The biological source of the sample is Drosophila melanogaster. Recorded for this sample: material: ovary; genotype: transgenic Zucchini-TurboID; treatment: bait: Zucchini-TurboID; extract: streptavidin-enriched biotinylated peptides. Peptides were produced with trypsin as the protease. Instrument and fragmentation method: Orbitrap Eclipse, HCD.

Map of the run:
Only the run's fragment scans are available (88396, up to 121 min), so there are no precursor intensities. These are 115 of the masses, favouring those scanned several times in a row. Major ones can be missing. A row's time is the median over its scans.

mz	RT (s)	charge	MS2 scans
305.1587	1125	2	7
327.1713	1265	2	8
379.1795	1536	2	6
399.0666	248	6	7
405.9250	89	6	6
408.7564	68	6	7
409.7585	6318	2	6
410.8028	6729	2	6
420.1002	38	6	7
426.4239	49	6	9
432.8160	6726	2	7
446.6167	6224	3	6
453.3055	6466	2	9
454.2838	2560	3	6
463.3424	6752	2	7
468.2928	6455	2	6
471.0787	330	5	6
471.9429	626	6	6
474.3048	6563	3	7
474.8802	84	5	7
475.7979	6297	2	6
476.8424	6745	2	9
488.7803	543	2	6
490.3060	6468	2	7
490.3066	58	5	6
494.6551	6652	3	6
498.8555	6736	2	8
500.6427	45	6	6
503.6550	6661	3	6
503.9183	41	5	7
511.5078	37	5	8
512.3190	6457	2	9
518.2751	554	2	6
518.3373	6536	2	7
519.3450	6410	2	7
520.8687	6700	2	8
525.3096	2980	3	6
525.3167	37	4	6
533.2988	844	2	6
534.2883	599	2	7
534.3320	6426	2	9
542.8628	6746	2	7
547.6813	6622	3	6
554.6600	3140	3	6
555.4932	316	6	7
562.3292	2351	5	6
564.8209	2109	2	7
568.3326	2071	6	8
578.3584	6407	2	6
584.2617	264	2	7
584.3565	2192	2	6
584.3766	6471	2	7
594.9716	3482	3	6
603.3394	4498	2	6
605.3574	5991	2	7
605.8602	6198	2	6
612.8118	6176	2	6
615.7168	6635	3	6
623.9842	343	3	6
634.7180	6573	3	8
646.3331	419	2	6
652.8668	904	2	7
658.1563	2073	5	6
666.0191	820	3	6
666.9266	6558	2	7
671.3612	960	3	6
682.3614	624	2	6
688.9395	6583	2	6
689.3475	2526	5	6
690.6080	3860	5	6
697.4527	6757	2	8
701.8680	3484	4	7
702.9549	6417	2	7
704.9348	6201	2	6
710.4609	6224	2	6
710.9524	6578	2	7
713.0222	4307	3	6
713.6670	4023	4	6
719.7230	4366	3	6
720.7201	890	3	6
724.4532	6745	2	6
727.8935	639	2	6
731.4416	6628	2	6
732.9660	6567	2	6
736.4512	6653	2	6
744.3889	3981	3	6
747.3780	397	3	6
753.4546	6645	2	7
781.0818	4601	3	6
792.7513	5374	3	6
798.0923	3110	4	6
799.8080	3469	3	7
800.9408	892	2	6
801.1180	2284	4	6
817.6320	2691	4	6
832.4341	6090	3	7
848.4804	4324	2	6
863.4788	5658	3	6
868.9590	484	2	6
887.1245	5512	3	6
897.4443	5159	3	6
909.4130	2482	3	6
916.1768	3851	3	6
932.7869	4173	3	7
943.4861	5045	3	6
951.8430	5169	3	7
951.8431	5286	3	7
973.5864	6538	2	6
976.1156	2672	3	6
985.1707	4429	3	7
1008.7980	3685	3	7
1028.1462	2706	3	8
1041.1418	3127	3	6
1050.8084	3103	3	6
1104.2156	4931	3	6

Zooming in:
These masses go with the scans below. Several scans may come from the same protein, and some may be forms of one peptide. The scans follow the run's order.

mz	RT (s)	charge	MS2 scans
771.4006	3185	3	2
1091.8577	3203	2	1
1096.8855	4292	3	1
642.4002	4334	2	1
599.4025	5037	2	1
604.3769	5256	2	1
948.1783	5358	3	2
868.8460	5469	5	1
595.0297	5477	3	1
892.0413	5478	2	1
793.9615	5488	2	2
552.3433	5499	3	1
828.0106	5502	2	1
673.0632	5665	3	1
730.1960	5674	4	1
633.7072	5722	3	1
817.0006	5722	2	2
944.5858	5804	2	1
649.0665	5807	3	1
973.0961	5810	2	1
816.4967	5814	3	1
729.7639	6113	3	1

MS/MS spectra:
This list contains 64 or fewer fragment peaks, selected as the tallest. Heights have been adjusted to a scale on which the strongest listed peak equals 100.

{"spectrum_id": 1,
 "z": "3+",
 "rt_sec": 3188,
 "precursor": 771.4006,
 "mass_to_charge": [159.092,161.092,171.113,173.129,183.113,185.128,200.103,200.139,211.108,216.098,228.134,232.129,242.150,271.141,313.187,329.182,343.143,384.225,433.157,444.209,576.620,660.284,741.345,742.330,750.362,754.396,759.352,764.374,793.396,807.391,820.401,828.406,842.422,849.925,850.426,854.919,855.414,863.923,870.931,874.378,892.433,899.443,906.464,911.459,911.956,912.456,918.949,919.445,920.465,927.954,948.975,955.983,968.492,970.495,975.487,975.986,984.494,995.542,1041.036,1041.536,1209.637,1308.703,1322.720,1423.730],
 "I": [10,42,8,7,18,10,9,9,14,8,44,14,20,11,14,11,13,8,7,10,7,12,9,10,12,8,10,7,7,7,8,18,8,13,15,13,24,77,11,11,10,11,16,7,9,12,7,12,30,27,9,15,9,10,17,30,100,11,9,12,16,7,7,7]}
Assignments: 161.09 -> y2 +AA, 232.13 -> y3 +A, 228.13 -> b2 +LN, 329.18 -> b3 +T, 444.21 -> b4 +D, 660.28 -> b6 +TD, 759.35 -> b7 +V, 874.38 -> b8 +D, 764.37 -> b14++, 828.41 -> b15++ +Q, 863.92 -> b16++ +A, 920.47 -> b17++ +I, 955.98 -> b18++ +A, 984.49 -> b19++ +G, 1041.04 -> b20++ +I, 1322.72 -> y14-NH3, 211.11 -> b2-NH3, 741.35 -> b7-H2O, 742.33 -> b7-NH3, 854.92 -> b16-H2O++, 855.41 -> b16-NH3++, 911.46 -> b17-H2O++, 911.96 -> b17-NH3++, 975.49 -> b19-H2O++, 975.99 -> b19-NH3++, 200.14 -> a2, 171.11 -> int. GI, 185.13 -> int. AI, 200.10 -> int. AQ, 216.10 -> int. NT, 242.15 -> int. IAG, 271.14 -> int. AAQ, 313.19 -> int. QAI, 384.23 -> int. AQAI, 433.16 -> int. TDTD, 912.46 -> b17-NH3++ isotope, 1041.54 -> b20++ isotope
Likeliest peptide: LNTDTDVDVKHFAAQAIAGIAAA (99%)

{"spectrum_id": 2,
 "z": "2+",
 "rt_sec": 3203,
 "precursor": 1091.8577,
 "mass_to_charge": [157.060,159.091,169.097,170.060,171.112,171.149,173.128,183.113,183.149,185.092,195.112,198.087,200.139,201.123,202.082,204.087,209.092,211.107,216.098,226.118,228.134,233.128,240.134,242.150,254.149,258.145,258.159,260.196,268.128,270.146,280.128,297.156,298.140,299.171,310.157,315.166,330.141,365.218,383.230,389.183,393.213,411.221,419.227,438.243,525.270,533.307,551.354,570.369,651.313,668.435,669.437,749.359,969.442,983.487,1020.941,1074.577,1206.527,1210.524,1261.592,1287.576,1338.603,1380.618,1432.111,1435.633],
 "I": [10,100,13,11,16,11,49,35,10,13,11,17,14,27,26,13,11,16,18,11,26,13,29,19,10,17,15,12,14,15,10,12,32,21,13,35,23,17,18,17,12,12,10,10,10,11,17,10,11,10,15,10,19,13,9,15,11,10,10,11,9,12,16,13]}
Assignments: nothing assigned
Likeliest peptide: none found

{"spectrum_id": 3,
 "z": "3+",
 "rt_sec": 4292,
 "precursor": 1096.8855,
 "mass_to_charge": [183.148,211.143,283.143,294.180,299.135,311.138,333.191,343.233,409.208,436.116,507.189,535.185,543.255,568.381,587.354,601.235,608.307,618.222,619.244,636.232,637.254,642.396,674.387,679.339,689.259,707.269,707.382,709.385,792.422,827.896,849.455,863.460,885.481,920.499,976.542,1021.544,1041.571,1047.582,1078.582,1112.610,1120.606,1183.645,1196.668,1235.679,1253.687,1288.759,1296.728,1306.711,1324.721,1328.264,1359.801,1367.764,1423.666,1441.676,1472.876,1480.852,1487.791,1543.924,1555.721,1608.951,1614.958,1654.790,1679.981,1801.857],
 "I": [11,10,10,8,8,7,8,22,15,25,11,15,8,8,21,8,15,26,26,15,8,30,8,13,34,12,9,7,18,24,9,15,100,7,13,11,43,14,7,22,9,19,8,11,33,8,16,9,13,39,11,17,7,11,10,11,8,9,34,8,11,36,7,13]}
Assignments: 343.23 -> y3 +PVK, 587.35 -> y5 +PF, 294.18 -> y5++, 674.39 -> y6 +S, 885.48 -> y8 +PN, 1196.67 -> y11 +TPI, 1253.69 -> y12 +G, 1324.72 -> y13 +A, 1487.79 -> y14 +Y, 436.12 -> b3 +C(+39.99)EY, 535.19 -> b4 +V, 636.23 -> b5 +T, 707.27 -> b6 +A, 1441.68 -> b13, 1555.72 -> b14 +N, 1654.79 -> b15 +V, 827.90 -> b15++, 1801.86 -> b16 +F, 1078.58 -> y10-NH3, 1235.68 -> y12-H2O, 1306.71 -> y13-H2O, 618.22 -> b5-H2O, 689.26 -> b6-H2O, 1423.67 -> b13-H2O, 507.19 -> a4, 183.15 -> int. PI-CO, 211.14 -> int. PI, 283.14 -> int. FY-CO, 299.14 -> int. PNS, 311.14 -> int. FY, 543.26 -> int. PNSPF
Likeliest peptide: C(+39.99)EYVTALQGLHSVNVFYAGTPIPNSPFPVK (70%)

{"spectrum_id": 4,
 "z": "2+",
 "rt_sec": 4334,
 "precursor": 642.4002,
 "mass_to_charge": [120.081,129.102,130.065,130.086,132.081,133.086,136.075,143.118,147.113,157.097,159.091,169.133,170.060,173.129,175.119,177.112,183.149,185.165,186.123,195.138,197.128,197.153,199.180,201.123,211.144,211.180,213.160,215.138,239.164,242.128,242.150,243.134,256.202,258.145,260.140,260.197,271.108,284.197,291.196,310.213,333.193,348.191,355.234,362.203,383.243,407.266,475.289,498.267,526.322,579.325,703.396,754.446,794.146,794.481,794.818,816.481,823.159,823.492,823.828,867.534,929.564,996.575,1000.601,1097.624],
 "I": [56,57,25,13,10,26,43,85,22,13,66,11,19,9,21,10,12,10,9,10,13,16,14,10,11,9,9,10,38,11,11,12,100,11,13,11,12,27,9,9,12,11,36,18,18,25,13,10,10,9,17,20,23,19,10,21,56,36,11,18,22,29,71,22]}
Assignments: 147.11 -> y1 +K, 362.20 -> y3 +SQ, 475.29 -> y4 +L, 703.40 -> y6 +EV, 816.48 -> y7 +I, 929.56 -> y8 +L, 1000.60 -> y9 +A, 284.20 -> b2 +(+57.02)-LI, 355.23 -> b3 +A, 129.10 -> y1-H2O, 130.09 -> y1-NH3, 258.15 -> y2-NH3, 143.12 -> a1, 256.20 -> a2
Likeliest peptide: (+57.02)-LIALIEVLSQK (65%)

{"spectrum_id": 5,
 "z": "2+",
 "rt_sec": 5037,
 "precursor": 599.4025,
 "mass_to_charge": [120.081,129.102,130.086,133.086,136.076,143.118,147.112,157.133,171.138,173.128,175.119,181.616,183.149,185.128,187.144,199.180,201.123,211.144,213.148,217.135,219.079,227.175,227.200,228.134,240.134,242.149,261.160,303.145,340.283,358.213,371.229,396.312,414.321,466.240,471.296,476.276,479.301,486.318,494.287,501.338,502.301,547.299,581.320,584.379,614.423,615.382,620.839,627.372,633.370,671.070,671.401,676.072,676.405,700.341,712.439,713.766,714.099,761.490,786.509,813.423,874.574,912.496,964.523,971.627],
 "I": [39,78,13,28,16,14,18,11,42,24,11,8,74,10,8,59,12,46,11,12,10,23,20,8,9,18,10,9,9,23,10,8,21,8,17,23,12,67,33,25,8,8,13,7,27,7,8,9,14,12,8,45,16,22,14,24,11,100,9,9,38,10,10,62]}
Assignments: 147.11 -> y1 +K, 501.34 -> y4 +IQL, 614.42 -> y5 +L, 761.49 -> y6 +F, 874.57 -> y7 +L, 971.63 -> y8 +P, 486.32 -> y8++, 227.18 -> b2 +LL, 584.38 -> b5 +PLF, 129.10 -> y1-H2O, 130.09 -> y1-NH3, 371.23 -> y3-NH3, 199.18 -> a2, 358.21 -> int. PLF, 471.30 -> int. LPLF, 502.30 -> int. FLIQ, 712.44 -> int. PLFLIQ, 120.08 -> Imm-F
Likeliest peptide: LLPLFLIQLK (99%)

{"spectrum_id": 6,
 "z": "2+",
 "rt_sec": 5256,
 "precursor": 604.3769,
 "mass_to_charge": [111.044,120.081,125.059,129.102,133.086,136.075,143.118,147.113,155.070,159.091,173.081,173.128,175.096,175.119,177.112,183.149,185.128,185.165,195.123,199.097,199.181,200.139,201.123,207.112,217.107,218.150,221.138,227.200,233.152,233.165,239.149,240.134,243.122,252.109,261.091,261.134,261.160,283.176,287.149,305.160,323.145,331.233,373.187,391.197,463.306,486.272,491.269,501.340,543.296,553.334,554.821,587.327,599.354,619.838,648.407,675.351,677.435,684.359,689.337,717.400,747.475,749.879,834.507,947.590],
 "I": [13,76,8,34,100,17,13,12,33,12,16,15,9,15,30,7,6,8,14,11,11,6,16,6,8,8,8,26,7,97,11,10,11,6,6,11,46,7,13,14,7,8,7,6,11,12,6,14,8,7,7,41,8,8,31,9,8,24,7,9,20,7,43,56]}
Assignments: 147.11 -> y1 +K, 218.15 -> y2 +A, 331.23 -> y3 +L, 501.34 -> y5 +GL, 648.41 -> y6 +F, 747.48 -> y7 +V, 834.51 -> y8 +S, 947.59 -> y9 +L, 261.16 -> b2 +FL, 129.10 -> y1-H2O, 200.14 -> y2-H2O, 201.12 -> y2-NH3, 233.17 -> a2, 391.20 -> int. SVFG, 120.08 -> Imm-F
Likeliest peptide: FLLSVFGLLAK (99%)

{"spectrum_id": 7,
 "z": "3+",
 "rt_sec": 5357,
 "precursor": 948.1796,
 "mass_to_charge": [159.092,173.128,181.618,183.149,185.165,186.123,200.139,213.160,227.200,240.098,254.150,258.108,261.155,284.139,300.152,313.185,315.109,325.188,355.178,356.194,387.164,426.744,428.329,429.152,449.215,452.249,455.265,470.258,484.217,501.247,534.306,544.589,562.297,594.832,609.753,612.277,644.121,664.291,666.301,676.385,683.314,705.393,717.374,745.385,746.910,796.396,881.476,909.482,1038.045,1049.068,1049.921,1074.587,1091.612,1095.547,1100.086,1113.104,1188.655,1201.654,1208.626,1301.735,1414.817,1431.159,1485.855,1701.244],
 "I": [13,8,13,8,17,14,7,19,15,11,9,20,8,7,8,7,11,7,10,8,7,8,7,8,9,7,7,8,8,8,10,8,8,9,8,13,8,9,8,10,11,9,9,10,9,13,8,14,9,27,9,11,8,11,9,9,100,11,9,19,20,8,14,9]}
Assignments: 261.16 -> y2 +NK, 1091.61 -> y9, 1188.66 -> y10 +P, 594.83 -> y10++, 1301.74 -> y11 +I, 1414.82 -> y12 +I, 1485.86 -> y13 +A, 1049.07 -> y18++, 1113.10 -> y20++ +GA, 213.16 -> b2 +LV, 470.26 -> b4 +EQ, 745.39 -> b7 +FGA, 717.37 -> y6-NH3, 1074.59 -> y9-NH3, 452.25 -> b4-H2O, 185.17 -> a2, 240.10 -> int. EQ-H2O, 258.11 -> int. EQ, 284.14 -> int. PW, 313.19 -> int. QAI, 387.16 -> int. WAE, 455.27 -> int. IIPM, 484.22 -> int. PWAE, 612.28 -> int. PWAEQ, 683.31 -> int. PWAEQA, 159.09 -> Imm-W
Likeliest peptide: LVEQFGAPWAEQAIIPMILVMSRNK picked at isotope +1 (90%)

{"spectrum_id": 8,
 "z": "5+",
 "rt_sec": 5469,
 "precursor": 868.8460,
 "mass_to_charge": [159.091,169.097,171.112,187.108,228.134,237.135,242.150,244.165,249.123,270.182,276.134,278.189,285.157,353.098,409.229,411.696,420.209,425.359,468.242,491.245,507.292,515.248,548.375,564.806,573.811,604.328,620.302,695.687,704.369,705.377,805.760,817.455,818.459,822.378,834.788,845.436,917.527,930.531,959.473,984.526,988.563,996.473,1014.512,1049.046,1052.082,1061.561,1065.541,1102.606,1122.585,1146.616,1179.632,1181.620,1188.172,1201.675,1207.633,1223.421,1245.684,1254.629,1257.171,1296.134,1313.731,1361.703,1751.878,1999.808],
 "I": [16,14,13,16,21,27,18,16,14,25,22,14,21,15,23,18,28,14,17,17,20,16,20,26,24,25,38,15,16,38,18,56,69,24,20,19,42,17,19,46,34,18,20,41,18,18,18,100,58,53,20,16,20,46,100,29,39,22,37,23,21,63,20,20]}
Assignments: 244.17 -> y2 +PK, 984.53 -> y17++, 1049.05 -> y18++ +E, 1122.59 -> y19++ +F, 1207.63 -> y21++ +GL, 1257.17 -> y22++ +V, 276.13 -> b2 +FQ, 620.30 -> b6, 822.38 -> b8 +MA, 270.18 -> int. LVG
Likeliest peptide: FQSSAVMALQEASEAYLVGLFEDTNLC(+57.02)AIHAKRVTIMPK picked at isotope +1 (90%)

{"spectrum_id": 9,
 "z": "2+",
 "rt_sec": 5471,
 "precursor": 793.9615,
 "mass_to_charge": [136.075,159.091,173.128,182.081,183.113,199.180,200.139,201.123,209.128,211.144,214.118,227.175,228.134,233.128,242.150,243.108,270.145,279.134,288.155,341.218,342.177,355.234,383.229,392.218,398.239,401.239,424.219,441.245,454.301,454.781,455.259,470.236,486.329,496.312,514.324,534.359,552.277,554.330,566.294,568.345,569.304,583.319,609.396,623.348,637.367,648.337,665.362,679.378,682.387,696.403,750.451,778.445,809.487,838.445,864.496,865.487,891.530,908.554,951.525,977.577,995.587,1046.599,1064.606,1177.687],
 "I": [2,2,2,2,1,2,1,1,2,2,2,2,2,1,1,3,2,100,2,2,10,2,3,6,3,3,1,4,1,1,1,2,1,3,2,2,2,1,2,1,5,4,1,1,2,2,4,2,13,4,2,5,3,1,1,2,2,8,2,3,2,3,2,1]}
Assignments: 182.08 -> y1 +Y, 279.13 -> y2 +P, 392.22 -> y3 +L, 214.12 -> b2 +VN, 342.18 -> b3 +Q, 441.25 -> b4 +V, 569.30 -> b5 +Q, 682.39 -> b6 +I, 908.55 -> b8 +IL, 995.59 -> b9 +S, 424.22 -> b4-NH3, 552.28 -> b5-NH3, 665.36 -> b6-NH3, 778.45 -> b7-NH3, 891.53 -> b8-NH3, 977.58 -> b9-H2O, 1064.61 -> b10-H2O, 1177.69 -> b11-H2O, 173.13 -> int. LS-CO, 183.11 -> int. LS-H2O, 199.18 -> int. II-CO, 200.14 -> int. QV-CO, 201.12 -> int. LS, 211.14 -> int. LP, 227.18 -> int. II, 228.13 -> int. QV, 242.15 -> int. QI, 243.11 -> int. NQ, 270.15 -> int. LSS-H2O, 288.16 -> int. LSS, 341.22 -> int. VQI, 355.23 -> int. QII, 401.24 -> int. ILSS, 454.30 -> int. VQII, 470.24 -> int. NQVQ, 136.08 -> Imm-Y
Likeliest peptide: VNQVQIILSSILPY (98%)

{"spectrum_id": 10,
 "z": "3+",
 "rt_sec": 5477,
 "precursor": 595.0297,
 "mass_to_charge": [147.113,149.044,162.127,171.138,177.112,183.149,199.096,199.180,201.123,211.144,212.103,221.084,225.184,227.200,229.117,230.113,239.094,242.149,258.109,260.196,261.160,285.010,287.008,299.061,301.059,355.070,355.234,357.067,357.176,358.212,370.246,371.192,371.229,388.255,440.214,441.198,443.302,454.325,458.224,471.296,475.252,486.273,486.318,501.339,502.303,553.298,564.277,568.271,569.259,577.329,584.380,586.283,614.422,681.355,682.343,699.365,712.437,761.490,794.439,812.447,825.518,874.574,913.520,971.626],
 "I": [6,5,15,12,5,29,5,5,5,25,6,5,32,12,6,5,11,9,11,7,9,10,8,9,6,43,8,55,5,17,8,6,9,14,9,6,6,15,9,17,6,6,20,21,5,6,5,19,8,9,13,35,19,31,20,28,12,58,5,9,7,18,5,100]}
Relative to scan 5, this peptide measures about 585.28 Da heavier. Recurring here: that scan's y1, y4, y5, y6, y7, y8 and y8++. Moved by the same mass: scan 5's b2 to 812.45 (b7 here).
Assignments: 147.11 -> y1 +K, 260.20 -> y2 +L, 388.26 -> y3 +Q, 501.34 -> y4 +I, 614.42 -> y5 +L, 761.49 -> y6 +F, 874.57 -> y7 +L, 971.63 -> y8 +P, 486.32 -> y8++, 230.11 -> b2 +QT, 458.22 -> b4 +VE, 586.28 -> b5 +Q, 699.37 -> b6 +L, 812.45 -> b7 +L, 370.25 -> y3-H2O, 371.23 -> y3-NH3, 212.10 -> b2-H2O, 440.21 -> b4-H2O, 441.20 -> b4-NH3, 568.27 -> b5-H2O, 569.26 -> b5-NH3, 681.36 -> b6-H2O, 682.34 -> b6-NH3, 794.44 -> b7-H2O, 183.15 -> int. LP-CO, 201.12 -> int. TV, 211.14 -> int. LP, 229.12 -> int. VE, 242.15 -> int. QL, 258.11 -> int. EQ, 261.16 -> int. LF, 355.23 -> int. QLL, 357.18 -> int. VEQ, 358.21 -> int. PLF, 371.19 -> int. EQL, 471.30 -> int. LPLF, 502.30 -> int. FLIQ, 584.38 -> int. PLFLI, 712.44 -> int. PLFLIQ
Likeliest peptide: QTVEQLLPLFLIQLK (99%)

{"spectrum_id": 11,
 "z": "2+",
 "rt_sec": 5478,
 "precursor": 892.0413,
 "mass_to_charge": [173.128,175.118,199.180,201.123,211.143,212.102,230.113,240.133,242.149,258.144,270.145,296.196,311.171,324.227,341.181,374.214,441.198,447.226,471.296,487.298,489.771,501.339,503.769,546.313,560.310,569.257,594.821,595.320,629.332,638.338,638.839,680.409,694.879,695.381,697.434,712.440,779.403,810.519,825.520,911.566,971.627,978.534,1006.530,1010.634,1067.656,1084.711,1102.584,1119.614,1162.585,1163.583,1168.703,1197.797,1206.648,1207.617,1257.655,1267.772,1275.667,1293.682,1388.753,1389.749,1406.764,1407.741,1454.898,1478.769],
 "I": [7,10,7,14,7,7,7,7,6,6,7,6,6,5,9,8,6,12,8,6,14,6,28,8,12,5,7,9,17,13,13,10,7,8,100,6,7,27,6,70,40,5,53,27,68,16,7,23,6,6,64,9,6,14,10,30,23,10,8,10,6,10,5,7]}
Same neutral mass as scan 10, at another charge and at about the same time. The peaks in common include scan 10's b2, y4 and y8.
Assignments: 501.34 -> y4, 971.63 -> y8, 1084.71 -> y9 +L, 1197.80 -> y10 +L, 1454.90 -> y12 +EQ, 230.11 -> b2 +QT, 212.10 -> b2-H2O, 311.17 -> b3-H2O, 441.20 -> b4-NH3, 569.26 -> b5-NH3
Likeliest peptide: QTVEQLLPLFLIQLK (85%)

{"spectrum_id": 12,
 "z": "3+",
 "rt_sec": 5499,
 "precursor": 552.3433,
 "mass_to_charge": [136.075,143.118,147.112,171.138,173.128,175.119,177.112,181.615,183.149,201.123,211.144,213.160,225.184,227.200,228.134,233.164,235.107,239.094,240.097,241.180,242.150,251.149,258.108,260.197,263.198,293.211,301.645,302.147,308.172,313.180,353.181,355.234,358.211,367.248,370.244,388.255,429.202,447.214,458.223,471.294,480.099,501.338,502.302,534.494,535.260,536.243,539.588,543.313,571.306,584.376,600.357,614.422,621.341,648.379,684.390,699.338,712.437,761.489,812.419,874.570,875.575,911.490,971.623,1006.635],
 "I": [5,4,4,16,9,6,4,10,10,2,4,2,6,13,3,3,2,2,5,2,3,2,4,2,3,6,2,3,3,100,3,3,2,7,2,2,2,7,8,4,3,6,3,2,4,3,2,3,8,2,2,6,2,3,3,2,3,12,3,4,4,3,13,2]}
Relative to scan 10, this peptide measures about 128.06 Da lighter. Recurring here: that scan's y1, y2, y3, y4, y5, y6, y7 and y8. Moved by the same mass: that scan's b5 to 458.22 (b4 here), b6 to 571.31 (b5 here), b7 to 684.39 (b6 here).
Assignments: 147.11 -> y1 +K, 260.20 -> y2 +L, 388.26 -> y3 +Q, 501.34 -> y4 +I, 614.42 -> y5 +L, 761.49 -> y6 +F, 874.57 -> y7 +L, 971.62 -> y8 +P, 201.12 -> b2 +TV, 458.22 -> b4 +EQ, 571.31 -> b5 +L, 684.39 -> b6 +L, 370.24 -> y3-H2O, 173.13 -> a2, 543.31 -> a5, 355.23 -> int. QLL, 358.21 -> int. PLF, 471.29 -> int. LPLF, 502.30 -> int. FLIQ, 584.38 -> int. PLFLI, 712.44 -> int. PLFLIQ, 875.58 -> y7 isotope
Likeliest peptide: TVEQLLPLFLIQLK (99%)

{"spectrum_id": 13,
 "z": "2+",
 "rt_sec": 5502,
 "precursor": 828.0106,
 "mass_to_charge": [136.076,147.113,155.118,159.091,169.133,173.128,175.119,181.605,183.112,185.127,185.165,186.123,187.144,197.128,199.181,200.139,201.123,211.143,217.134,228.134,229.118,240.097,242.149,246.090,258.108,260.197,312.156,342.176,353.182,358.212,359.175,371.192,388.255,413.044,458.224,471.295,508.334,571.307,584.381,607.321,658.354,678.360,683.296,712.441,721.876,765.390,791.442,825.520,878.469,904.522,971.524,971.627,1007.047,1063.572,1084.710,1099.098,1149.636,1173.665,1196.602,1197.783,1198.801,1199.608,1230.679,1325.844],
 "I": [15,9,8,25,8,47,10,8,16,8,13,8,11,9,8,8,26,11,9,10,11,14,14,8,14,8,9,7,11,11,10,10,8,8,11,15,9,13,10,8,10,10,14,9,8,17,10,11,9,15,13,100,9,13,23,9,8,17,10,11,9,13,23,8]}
Same neutral mass as scan 12, in a different charge state and at about the same time. The peaks in common include scan 12's b2, b4, b5, y1, y2, y3 and y8.
Assignments: 147.11 -> y1 +K, 260.20 -> y2 +L, 388.26 -> y3 +Q, 971.63 -> y8, 1084.71 -> y9 +L, 1325.84 -> y11 +QL, 201.12 -> b2 +TV, 458.22 -> b4 +EQ, 571.31 -> b5 +L, 183.11 -> b2-H2O, 312.16 -> b3-H2O, 173.13 -> a2, 353.18 -> int. EQL-H2O, 358.21 -> int. PLF, 371.19 -> int. EQL, 471.30 -> int. LPLF, 584.38 -> int. PLFLI, 712.44 -> int. PLFLIQ
Likeliest peptide: TVEQLLPLFLIQLK (99%)

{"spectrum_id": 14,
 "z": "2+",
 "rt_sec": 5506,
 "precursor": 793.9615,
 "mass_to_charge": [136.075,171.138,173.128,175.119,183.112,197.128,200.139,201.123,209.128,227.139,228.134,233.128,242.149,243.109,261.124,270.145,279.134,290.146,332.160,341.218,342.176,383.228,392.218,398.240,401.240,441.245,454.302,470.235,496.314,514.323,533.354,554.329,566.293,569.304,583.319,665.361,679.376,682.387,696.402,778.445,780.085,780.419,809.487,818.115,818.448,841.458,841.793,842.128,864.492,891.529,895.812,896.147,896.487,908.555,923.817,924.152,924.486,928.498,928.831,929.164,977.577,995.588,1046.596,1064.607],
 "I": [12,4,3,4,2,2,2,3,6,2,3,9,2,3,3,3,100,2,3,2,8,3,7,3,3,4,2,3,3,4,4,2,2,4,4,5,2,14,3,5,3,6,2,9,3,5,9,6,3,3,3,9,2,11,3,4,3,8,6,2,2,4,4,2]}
The same precursor as scan 9. Recurring here: that scan's b3, b4, b5, b6, b8, b9, y2 and y3.
Assignments: 279.13 -> y2 +PY, 392.22 -> y3 +L, 342.18 -> b3 +VNQ, 441.25 -> b4 +V, 569.30 -> b5 +Q, 682.39 -> b6 +I, 908.56 -> b8 +IL, 995.59 -> b9 +S, 261.12 -> y2-H2O, 665.36 -> b6-NH3, 778.45 -> b7-NH3, 891.53 -> b8-NH3, 977.58 -> b9-H2O, 1064.61 -> b10-H2O, 173.13 -> int. LS-CO, 183.11 -> int. LS-H2O, 200.14 -> int. QV-CO, 201.12 -> int. LS, 228.13 -> int. QV, 242.15 -> int. QI, 243.11 -> int. NQ, 341.22 -> int. VQI, 401.24 -> int. ILSS, 454.30 -> int. VQII, 470.24 -> int. NQVQ, 136.08 -> Imm-Y
Likeliest peptide: VNQVQIILSSILPY (99%)

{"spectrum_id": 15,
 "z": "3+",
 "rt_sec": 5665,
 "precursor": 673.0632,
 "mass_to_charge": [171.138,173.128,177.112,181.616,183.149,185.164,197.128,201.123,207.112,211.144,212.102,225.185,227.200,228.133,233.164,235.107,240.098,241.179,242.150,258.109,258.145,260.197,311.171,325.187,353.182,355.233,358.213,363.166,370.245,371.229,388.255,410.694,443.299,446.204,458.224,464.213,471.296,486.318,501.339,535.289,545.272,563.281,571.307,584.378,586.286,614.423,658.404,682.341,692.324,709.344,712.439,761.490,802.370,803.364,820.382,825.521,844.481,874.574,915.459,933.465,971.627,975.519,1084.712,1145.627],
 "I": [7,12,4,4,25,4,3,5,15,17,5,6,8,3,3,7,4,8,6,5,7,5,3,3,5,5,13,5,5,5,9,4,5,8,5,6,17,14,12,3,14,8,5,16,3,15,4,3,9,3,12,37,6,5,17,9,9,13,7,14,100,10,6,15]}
Relative to scan 11, the neutral mass is about 234.10 Da heavier. Shared peaks include scan 11's y4, y8 and y9. Shifted by that mass: that scan's b2 to 464.21 (b4 here).
Assignments: 260.20 -> y2 +LK, 388.26 -> y3 +Q, 501.34 -> y4 +I, 614.42 -> y5 +L, 761.49 -> y6 +F, 874.57 -> y7 +L, 971.63 -> y8 +P, 486.32 -> y8++, 1084.71 -> y9 +L, 235.11 -> b2 +AY, 363.17 -> b3 +Q, 464.21 -> b4 +T, 563.28 -> b5 +V, 692.32 -> b6 +E, 820.38 -> b7 +Q, 933.47 -> b8 +L, 370.25 -> y3-H2O, 371.23 -> y3-NH3, 446.20 -> b4-H2O, 545.27 -> b5-H2O, 802.37 -> b7-H2O, 915.46 -> b8-H2O, 207.11 -> a2, 535.29 -> a5, 173.13 -> int. TV-CO, 183.15 -> int. LP-CO, 201.12 -> int. TV, 211.14 -> int. LP, 240.10 -> int. EQ-H2O, 242.15 -> int. QL, 258.11 -> int. EQ, 355.23 -> int. QLL, 358.21 -> int. PLF, 458.22 -> int. QTVE, 471.30 -> int. LPLF, 584.38 -> int. PLFLI, 712.44 -> int. PLFLIQ
Likeliest peptide: AYQTVEQLLPLFLIQLK (99%)

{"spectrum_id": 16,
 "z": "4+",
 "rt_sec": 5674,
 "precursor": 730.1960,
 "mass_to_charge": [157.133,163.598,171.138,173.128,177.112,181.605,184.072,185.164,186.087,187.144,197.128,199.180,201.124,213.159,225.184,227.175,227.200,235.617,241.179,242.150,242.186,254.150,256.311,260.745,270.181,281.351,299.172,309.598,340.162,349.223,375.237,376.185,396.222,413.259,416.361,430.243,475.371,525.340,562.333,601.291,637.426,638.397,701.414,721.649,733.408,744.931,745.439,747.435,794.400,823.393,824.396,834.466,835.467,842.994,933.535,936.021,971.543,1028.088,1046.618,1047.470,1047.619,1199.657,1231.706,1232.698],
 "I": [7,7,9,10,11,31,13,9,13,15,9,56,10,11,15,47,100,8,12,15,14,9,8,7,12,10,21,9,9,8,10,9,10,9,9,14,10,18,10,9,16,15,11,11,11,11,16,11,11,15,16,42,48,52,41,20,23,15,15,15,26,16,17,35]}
Assignments: 744.93 -> y13++, 842.99 -> y15++ +PV, 562.33 -> y15+++, 936.02 -> y17++ +AD, 971.54 -> y18++ +A, 1028.09 -> y19++ +L, 227.18 -> b2 +LL, 637.43 -> b6, 199.18 -> a2, 745.44 -> y13++ isotope
Likeliest peptide: LLLPTVLLLAADPVANVRFNVAKTLQK (90%)

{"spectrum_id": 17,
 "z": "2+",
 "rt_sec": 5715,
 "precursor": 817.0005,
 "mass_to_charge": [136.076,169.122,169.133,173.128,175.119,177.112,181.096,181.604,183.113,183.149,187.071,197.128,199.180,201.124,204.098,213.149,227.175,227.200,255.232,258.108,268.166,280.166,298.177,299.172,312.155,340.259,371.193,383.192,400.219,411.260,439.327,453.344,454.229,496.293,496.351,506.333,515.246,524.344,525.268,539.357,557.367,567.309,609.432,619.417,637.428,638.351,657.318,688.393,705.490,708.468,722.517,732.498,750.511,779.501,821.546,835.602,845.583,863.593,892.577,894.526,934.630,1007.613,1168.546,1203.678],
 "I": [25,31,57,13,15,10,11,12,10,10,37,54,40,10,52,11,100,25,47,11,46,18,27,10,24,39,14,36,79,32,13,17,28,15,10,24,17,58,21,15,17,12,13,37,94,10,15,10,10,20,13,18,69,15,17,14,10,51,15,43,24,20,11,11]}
Assignments: 204.10 -> y2 +AN, 400.22 -> y4 +PV, 515.25 -> y5 +D, 657.32 -> y7 +AA, 227.18 -> b2 +LL, 340.26 -> b3 +L, 637.43 -> b6 +PTV, 750.51 -> b7 +L, 863.59 -> b8 +L, 187.07 -> y2-NH3, 383.19 -> y4-NH3, 619.42 -> b6-H2O, 732.50 -> b7-H2O, 845.58 -> b8-H2O, 199.18 -> a2, 609.43 -> a6, 722.52 -> a7, 835.60 -> a8, 169.13 -> int. PV-CO, 173.13 -> int. TV-CO, 183.11 -> int. TV-H2O, 197.13 -> int. PV, 201.12 -> int. TV, 258.11 -> int. AAD, 268.17 -> int. PVA, 280.17 -> int. PTV-H2O, 298.18 -> int. PTV, 312.16 -> int. DPV, 371.19 -> int. LAAD, 411.26 -> int. LPTV, 439.33 -> int. VLLL, 524.34 -> int. PTVLL
Likeliest peptide: LLLPTVLLLAADPVAN (99%)

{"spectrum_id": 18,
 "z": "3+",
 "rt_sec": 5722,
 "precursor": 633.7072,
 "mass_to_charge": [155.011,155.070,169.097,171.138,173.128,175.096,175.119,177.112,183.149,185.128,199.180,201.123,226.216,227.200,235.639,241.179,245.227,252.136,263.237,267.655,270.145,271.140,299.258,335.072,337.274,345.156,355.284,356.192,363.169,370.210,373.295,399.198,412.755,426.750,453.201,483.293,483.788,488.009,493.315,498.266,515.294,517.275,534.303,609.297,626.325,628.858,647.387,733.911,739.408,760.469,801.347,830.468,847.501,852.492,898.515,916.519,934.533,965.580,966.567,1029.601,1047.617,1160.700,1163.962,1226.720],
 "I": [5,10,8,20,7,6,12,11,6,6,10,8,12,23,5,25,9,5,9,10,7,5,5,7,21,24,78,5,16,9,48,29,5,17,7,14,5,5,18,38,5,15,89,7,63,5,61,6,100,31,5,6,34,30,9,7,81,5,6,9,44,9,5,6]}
Assignments: 175.12 -> y1 +R, 534.30 -> y4 +PYV, 267.66 -> y4++, 647.39 -> y5 +L, 760.47 -> y6 +I, 847.50 -> y7 +S, 934.53 -> y8 +S, 1047.62 -> y9 +L, 1160.70 -> y10 +I, 271.14 -> b2 +(+57.02)-VN, 399.20 -> b3 +Q, 498.27 -> b4 +V, 626.33 -> b5 +Q, 739.41 -> b6 +I, 852.49 -> b7 +I, 965.58 -> b8 +L, 517.28 -> y4-NH3, 830.47 -> y7-NH3, 916.52 -> y8-H2O, 1029.60 -> y9-H2O, 609.30 -> b5-NH3, 173.13 -> int. LS-CO, 201.12 -> int. LS, 356.19 -> int. QVQ
Likeliest peptide: (+57.02)-VNQVQIILSSILPYVR (65%)

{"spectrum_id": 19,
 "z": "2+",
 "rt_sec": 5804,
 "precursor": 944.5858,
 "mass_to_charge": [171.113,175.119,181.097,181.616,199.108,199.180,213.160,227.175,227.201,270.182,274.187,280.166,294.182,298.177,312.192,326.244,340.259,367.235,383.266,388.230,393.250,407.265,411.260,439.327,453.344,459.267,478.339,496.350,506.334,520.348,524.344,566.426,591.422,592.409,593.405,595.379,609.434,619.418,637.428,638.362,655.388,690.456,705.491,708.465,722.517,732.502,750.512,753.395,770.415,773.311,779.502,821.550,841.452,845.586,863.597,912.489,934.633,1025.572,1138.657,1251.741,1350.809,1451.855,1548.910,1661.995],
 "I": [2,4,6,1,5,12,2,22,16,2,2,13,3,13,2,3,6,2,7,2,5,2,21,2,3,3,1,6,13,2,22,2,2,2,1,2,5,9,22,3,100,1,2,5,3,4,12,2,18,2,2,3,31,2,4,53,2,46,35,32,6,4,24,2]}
Compared with scan 17, this peptide measures about 255.17 Da heavier. Shared peaks include scan 17's b2, b3, b6, b7 and b8. Moved by the same mass: that scan's y2 to 459.27 (y4 here), y4 to 655.39 (y6 here), y5 to 770.42 (y7 here), y7 to 912.49 (y9 here).
Assignments: 175.12 -> y1 +R, 274.19 -> y2 +V, 388.23 -> y3 +N, 459.27 -> y4 +A, 655.39 -> y6 +PV, 770.42 -> y7 +D, 841.45 -> y8 +A, 912.49 -> y9 +A, 1025.57 -> y10 +L, 1138.66 -> y11 +L, 1251.74 -> y12 +L, 1350.81 -> y13 +V, 1451.86 -> y14 +T, 1548.91 -> y15 +P, 1662.00 -> y16 +L, 227.18 -> b2 +LL, 340.26 -> b3 +L, 637.43 -> b6 +PTV, 750.51 -> b7 +L, 863.60 -> b8 +L, 638.36 -> y6-NH3, 753.40 -> y7-NH3, 520.35 -> b5-H2O, 619.42 -> b6-H2O, 732.50 -> b7-H2O, 845.59 -> b8-H2O, 199.18 -> a2, 609.43 -> a6, 722.52 -> a7, 171.11 -> int. VA, 181.10 -> int. PT-H2O, 199.11 -> int. PT, 213.16 -> int. VL, 280.17 -> int. PTV-H2O, 294.18 -> int. LPT-H2O, 298.18 -> int. PTV, 312.19 -> int. LPT, 326.24 -> int. VLL, 411.26 -> int. LPTV, 439.33 -> int. VLLL, 524.34 -> int. PTVLL
Likeliest peptide: LLLPTVLLLAADPVANVR (99%)

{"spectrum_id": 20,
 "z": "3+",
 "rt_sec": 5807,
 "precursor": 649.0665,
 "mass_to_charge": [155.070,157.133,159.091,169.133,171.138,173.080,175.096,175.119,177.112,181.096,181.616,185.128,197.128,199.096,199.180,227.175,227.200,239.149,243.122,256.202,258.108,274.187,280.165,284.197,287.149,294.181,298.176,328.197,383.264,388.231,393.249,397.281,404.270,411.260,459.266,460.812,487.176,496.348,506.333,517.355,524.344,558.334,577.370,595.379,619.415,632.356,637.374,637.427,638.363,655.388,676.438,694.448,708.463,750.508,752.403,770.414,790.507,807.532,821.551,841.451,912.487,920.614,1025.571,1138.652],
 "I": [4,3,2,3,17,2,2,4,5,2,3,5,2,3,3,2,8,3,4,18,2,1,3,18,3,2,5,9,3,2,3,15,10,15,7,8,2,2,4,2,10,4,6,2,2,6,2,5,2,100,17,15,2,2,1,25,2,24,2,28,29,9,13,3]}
Against scan 19, the neutral mass is about 57.02 Da heavier. The peaks in common include scan 19's y3, y4, y6, y7, y8, y9, y10 and y11. Shifted by that mass: that scan's b2 to 284.20, b3 to 397.28, b6 to 694.45, b7 to 807.53, b8 to 920.61.
Assignments: 175.12 -> y1 +R, 274.19 -> y2 +V, 388.23 -> y3 +N, 459.27 -> y4 +A, 558.33 -> y5 +V, 655.39 -> y6 +P, 328.20 -> y6++, 770.41 -> y7 +D, 841.45 -> y8 +A, 912.49 -> y9 +A, 1025.57 -> y10 +L, 1138.65 -> y11 +L, 284.20 -> b2 +(+57.02)-LL, 397.28 -> b3 +L, 595.38 -> b5 +PT, 694.45 -> b6 +V, 807.53 -> b7 +L, 920.61 -> b8 +L, 638.36 -> y6-NH3, 752.40 -> y7-H2O, 577.37 -> b5-H2O, 676.44 -> b6-H2O, 256.20 -> a2, 157.13 -> int. LA-CO, 169.13 -> int. PV-CO, 185.13 -> int. LA, 197.13 -> int. PV, 199.18 -> int. LL-CO, 227.18 -> int. LL, 258.11 -> int. AAD, 280.17 -> int. PTV-H2O, 298.18 -> int. PTV, 411.26 -> int. LPTV, 524.34 -> int. PTVLL, 637.43 -> int. PTVLLL
Likeliest peptide: (+57.02)-LLLPTVLLLAADPVANVR (65%)

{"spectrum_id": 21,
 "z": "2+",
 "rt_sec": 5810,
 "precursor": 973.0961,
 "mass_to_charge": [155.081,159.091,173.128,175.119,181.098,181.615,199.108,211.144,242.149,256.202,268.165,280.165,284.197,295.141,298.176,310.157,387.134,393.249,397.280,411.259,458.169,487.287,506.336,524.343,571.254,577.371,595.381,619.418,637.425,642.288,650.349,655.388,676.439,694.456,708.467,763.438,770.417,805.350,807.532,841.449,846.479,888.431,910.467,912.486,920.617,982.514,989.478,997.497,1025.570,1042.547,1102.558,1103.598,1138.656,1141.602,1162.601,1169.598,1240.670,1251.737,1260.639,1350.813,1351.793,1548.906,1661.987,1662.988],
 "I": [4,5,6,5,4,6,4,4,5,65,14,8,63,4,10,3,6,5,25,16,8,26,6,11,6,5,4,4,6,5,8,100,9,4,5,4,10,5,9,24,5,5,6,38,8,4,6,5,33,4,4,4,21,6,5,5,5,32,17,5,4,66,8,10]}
Relative to scan 19, the neutral mass is about 57.02 Da heavier. Shared peaks include that scan's y8, y9, y10, y11, y12, y13, y15 and y16. Shifted by that mass: scan 19's b2 to 284.20, b3 to 397.28, b7 to 807.53, b8 to 920.62.
Assignments: 175.12 -> y1 +R, 655.39 -> y6, 770.42 -> y7 +D, 841.45 -> y8 +A, 912.49 -> y9 +A, 1025.57 -> y10 +L, 1138.66 -> y11 +L, 1251.74 -> y12 +L, 1350.81 -> y13 +V, 1548.91 -> y15 +PT, 1661.99 -> y16 +L, 284.20 -> b2 +(+57.02)-LL, 397.28 -> b3 +L, 595.38 -> b5 +PT, 807.53 -> b7 +VL, 920.62 -> b8 +L, 577.37 -> b5-H2O, 676.44 -> b6-H2O, 256.20 -> a2, 181.10 -> int. PT-H2O, 199.11 -> int. PT, 211.14 -> int. LP, 268.17 -> int. PVA, 280.17 -> int. PTV-H2O, 298.18 -> int. PTV, 411.26 -> int. LPTV, 524.34 -> int. PTVLL, 637.43 -> int. PTVLLL, 1662.99 -> y16 isotope
Likeliest peptide: (+57.02)-LLLPTVLLLAADPVANVR (70%)

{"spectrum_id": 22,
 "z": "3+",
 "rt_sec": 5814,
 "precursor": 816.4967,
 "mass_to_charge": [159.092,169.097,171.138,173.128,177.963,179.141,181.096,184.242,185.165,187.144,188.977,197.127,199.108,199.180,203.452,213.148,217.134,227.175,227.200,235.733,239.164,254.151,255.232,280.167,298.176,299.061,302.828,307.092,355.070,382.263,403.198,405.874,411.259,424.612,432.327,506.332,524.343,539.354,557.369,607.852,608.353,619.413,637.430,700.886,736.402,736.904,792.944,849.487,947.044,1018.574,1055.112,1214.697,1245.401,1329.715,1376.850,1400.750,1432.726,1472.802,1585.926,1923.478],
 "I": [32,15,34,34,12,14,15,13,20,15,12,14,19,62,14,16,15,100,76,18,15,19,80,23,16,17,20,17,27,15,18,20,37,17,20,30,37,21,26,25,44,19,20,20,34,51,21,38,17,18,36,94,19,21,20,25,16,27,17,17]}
Against scan 16, the neutral mass is about 470.29 Da lighter. Shared peaks include that scan's b2 and b6. Shifted by that mass, divided by the ion's charge: scan 16's y15++ to 607.85 (y11++ here), y17++ to 700.89 (y13++ here), y18++ to 736.40 (y14++ here), y19++ to 792.94 (y15++ here).
Assignments: 1018.57 -> y9, 1214.70 -> y11 +PV, 607.85 -> y11++, 1329.72 -> y12 +D, 1400.75 -> y13 +A, 700.89 -> y13++, 736.40 -> y14++ +A, 792.94 -> y15++ +L, 849.49 -> y16++ +L, 227.18 -> b2 +LL, 637.43 -> b6, 947.04 -> y18-NH3++, 619.41 -> b6-H2O, 199.18 -> a2, 280.17 -> int. PTV-H2O, 298.18 -> int. PTV, 411.26 -> int. LPTV, 524.34 -> int. PTVLL, 736.90 -> y14++ isotope
Likeliest peptide: LLLPTVLLLAADPVANVRFNVAK (90%)

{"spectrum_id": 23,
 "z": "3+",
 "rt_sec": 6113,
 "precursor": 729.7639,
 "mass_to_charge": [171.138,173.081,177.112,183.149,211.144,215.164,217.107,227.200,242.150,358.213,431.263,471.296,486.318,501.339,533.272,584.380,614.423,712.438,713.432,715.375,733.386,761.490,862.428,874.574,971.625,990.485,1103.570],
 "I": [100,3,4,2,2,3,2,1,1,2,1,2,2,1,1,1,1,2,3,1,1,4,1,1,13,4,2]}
Against scan 15, the neutral mass is about 170.10 Da heavier. The peaks in common include that scan's y4, y5, y6, y7, y8 and y8++. Moved by the same mass: that scan's b3 to 533.27 (b5 here), b5 to 733.39 (b7 here), b6 to 862.43 (b8 here), b7 to 990.49 (b9 here), b8 to 1103.57 (b10 here).
Assignments: 501.34 -> y4, 614.42 -> y5 +L, 761.49 -> y6 +F, 874.57 -> y7 +L, 971.63 -> y8 +P, 486.32 -> y8++, 242.15 -> b3 +LGA, 533.27 -> b5 +YQ, 733.39 -> b7 +TV, 862.43 -> b8 +E, 990.49 -> b9 +Q, 1103.57 -> b10 +L, 715.38 -> b7-H2O, 358.21 -> int. PLF, 471.30 -> int. LPLF, 584.38 -> int. PLFLI, 712.44 -> int. PLFLIQ
Likeliest peptide: LGAYQTVEQLLPLFLIQLK (99%)

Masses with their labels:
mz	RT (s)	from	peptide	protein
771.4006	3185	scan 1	LNTDTDVDVKHFAAQAIAGIAAA	Pp2A-29B
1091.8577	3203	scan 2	no label	-
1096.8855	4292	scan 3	C(+39.99)EYVTALQGLHSVNVFYAGTPIPNSPFPVK (uncertain)	cher, if the peptide is right
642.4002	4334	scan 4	(+57.02)-LIALIEVLSQK (uncertain)	cher, if the peptide is right
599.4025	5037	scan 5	LLPLFLIQLK	Pp2A-29B
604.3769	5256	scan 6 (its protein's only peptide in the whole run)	FLLSVFGLLAK	HERC2 (rests on one peptide)
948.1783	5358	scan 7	LVEQFGAPWAEQAIIPMILVMSRNK picked at isotope +1	Pp2A-29B
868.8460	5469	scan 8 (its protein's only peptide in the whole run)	FQSSAVMALQEASEAYLVGLFEDTNLC(+57.02)AIHAKRVTIMPK picked at isotope +1	His3 (rests on one peptide)
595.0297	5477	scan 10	QTVEQLLPLFLIQLK	Pp2A-29B
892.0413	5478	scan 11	QTVEQLLPLFLIQLK	Pp2A-29B
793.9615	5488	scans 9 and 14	VNQVQIILSSILPY	Pp2A-29B
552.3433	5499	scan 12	TVEQLLPLFLIQLK	Pp2A-29B
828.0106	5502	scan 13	TVEQLLPLFLIQLK	Pp2A-29B
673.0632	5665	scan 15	AYQTVEQLLPLFLIQLK	Pp2A-29B
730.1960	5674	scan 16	LLLPTVLLLAADPVANVRFNVAKTLQK	Pp2A-29B
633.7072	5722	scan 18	(+57.02)-VNQVQIILSSILPYVR (uncertain)	Pp2A-29B, if the peptide is right
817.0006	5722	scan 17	LLLPTVLLLAADPVAN	Pp2A-29B
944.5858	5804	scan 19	LLLPTVLLLAADPVANVR	Pp2A-29B
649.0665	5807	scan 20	(+57.02)-LLLPTVLLLAADPVANVR (uncertain)	Pp2A-29B, if the peptide is right
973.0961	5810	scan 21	(+57.02)-LLLPTVLLLAADPVANVR (uncertain)	Pp2A-29B, if the peptide is right
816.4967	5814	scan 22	LLLPTVLLLAADPVANVRFNVAK	Pp2A-29B
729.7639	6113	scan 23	LGAYQTVEQLLPLFLIQLK	Pp2A-29B

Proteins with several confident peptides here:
- Scans 1, 5, 7, 9, 10, 11, 12, 13, 14, 15, 16, 17, 19, 22 and 23: 12 peptides of Serine/threonine-protein phosphatase PP2A 65 kDa regulatory subunit (Pp2A-29B, P36179). These scans cover residues 318-331, 358-376, 471-495, 522-548 and 569-591 of its 591 residues. Scans 18, 20 and 21 may belong here too.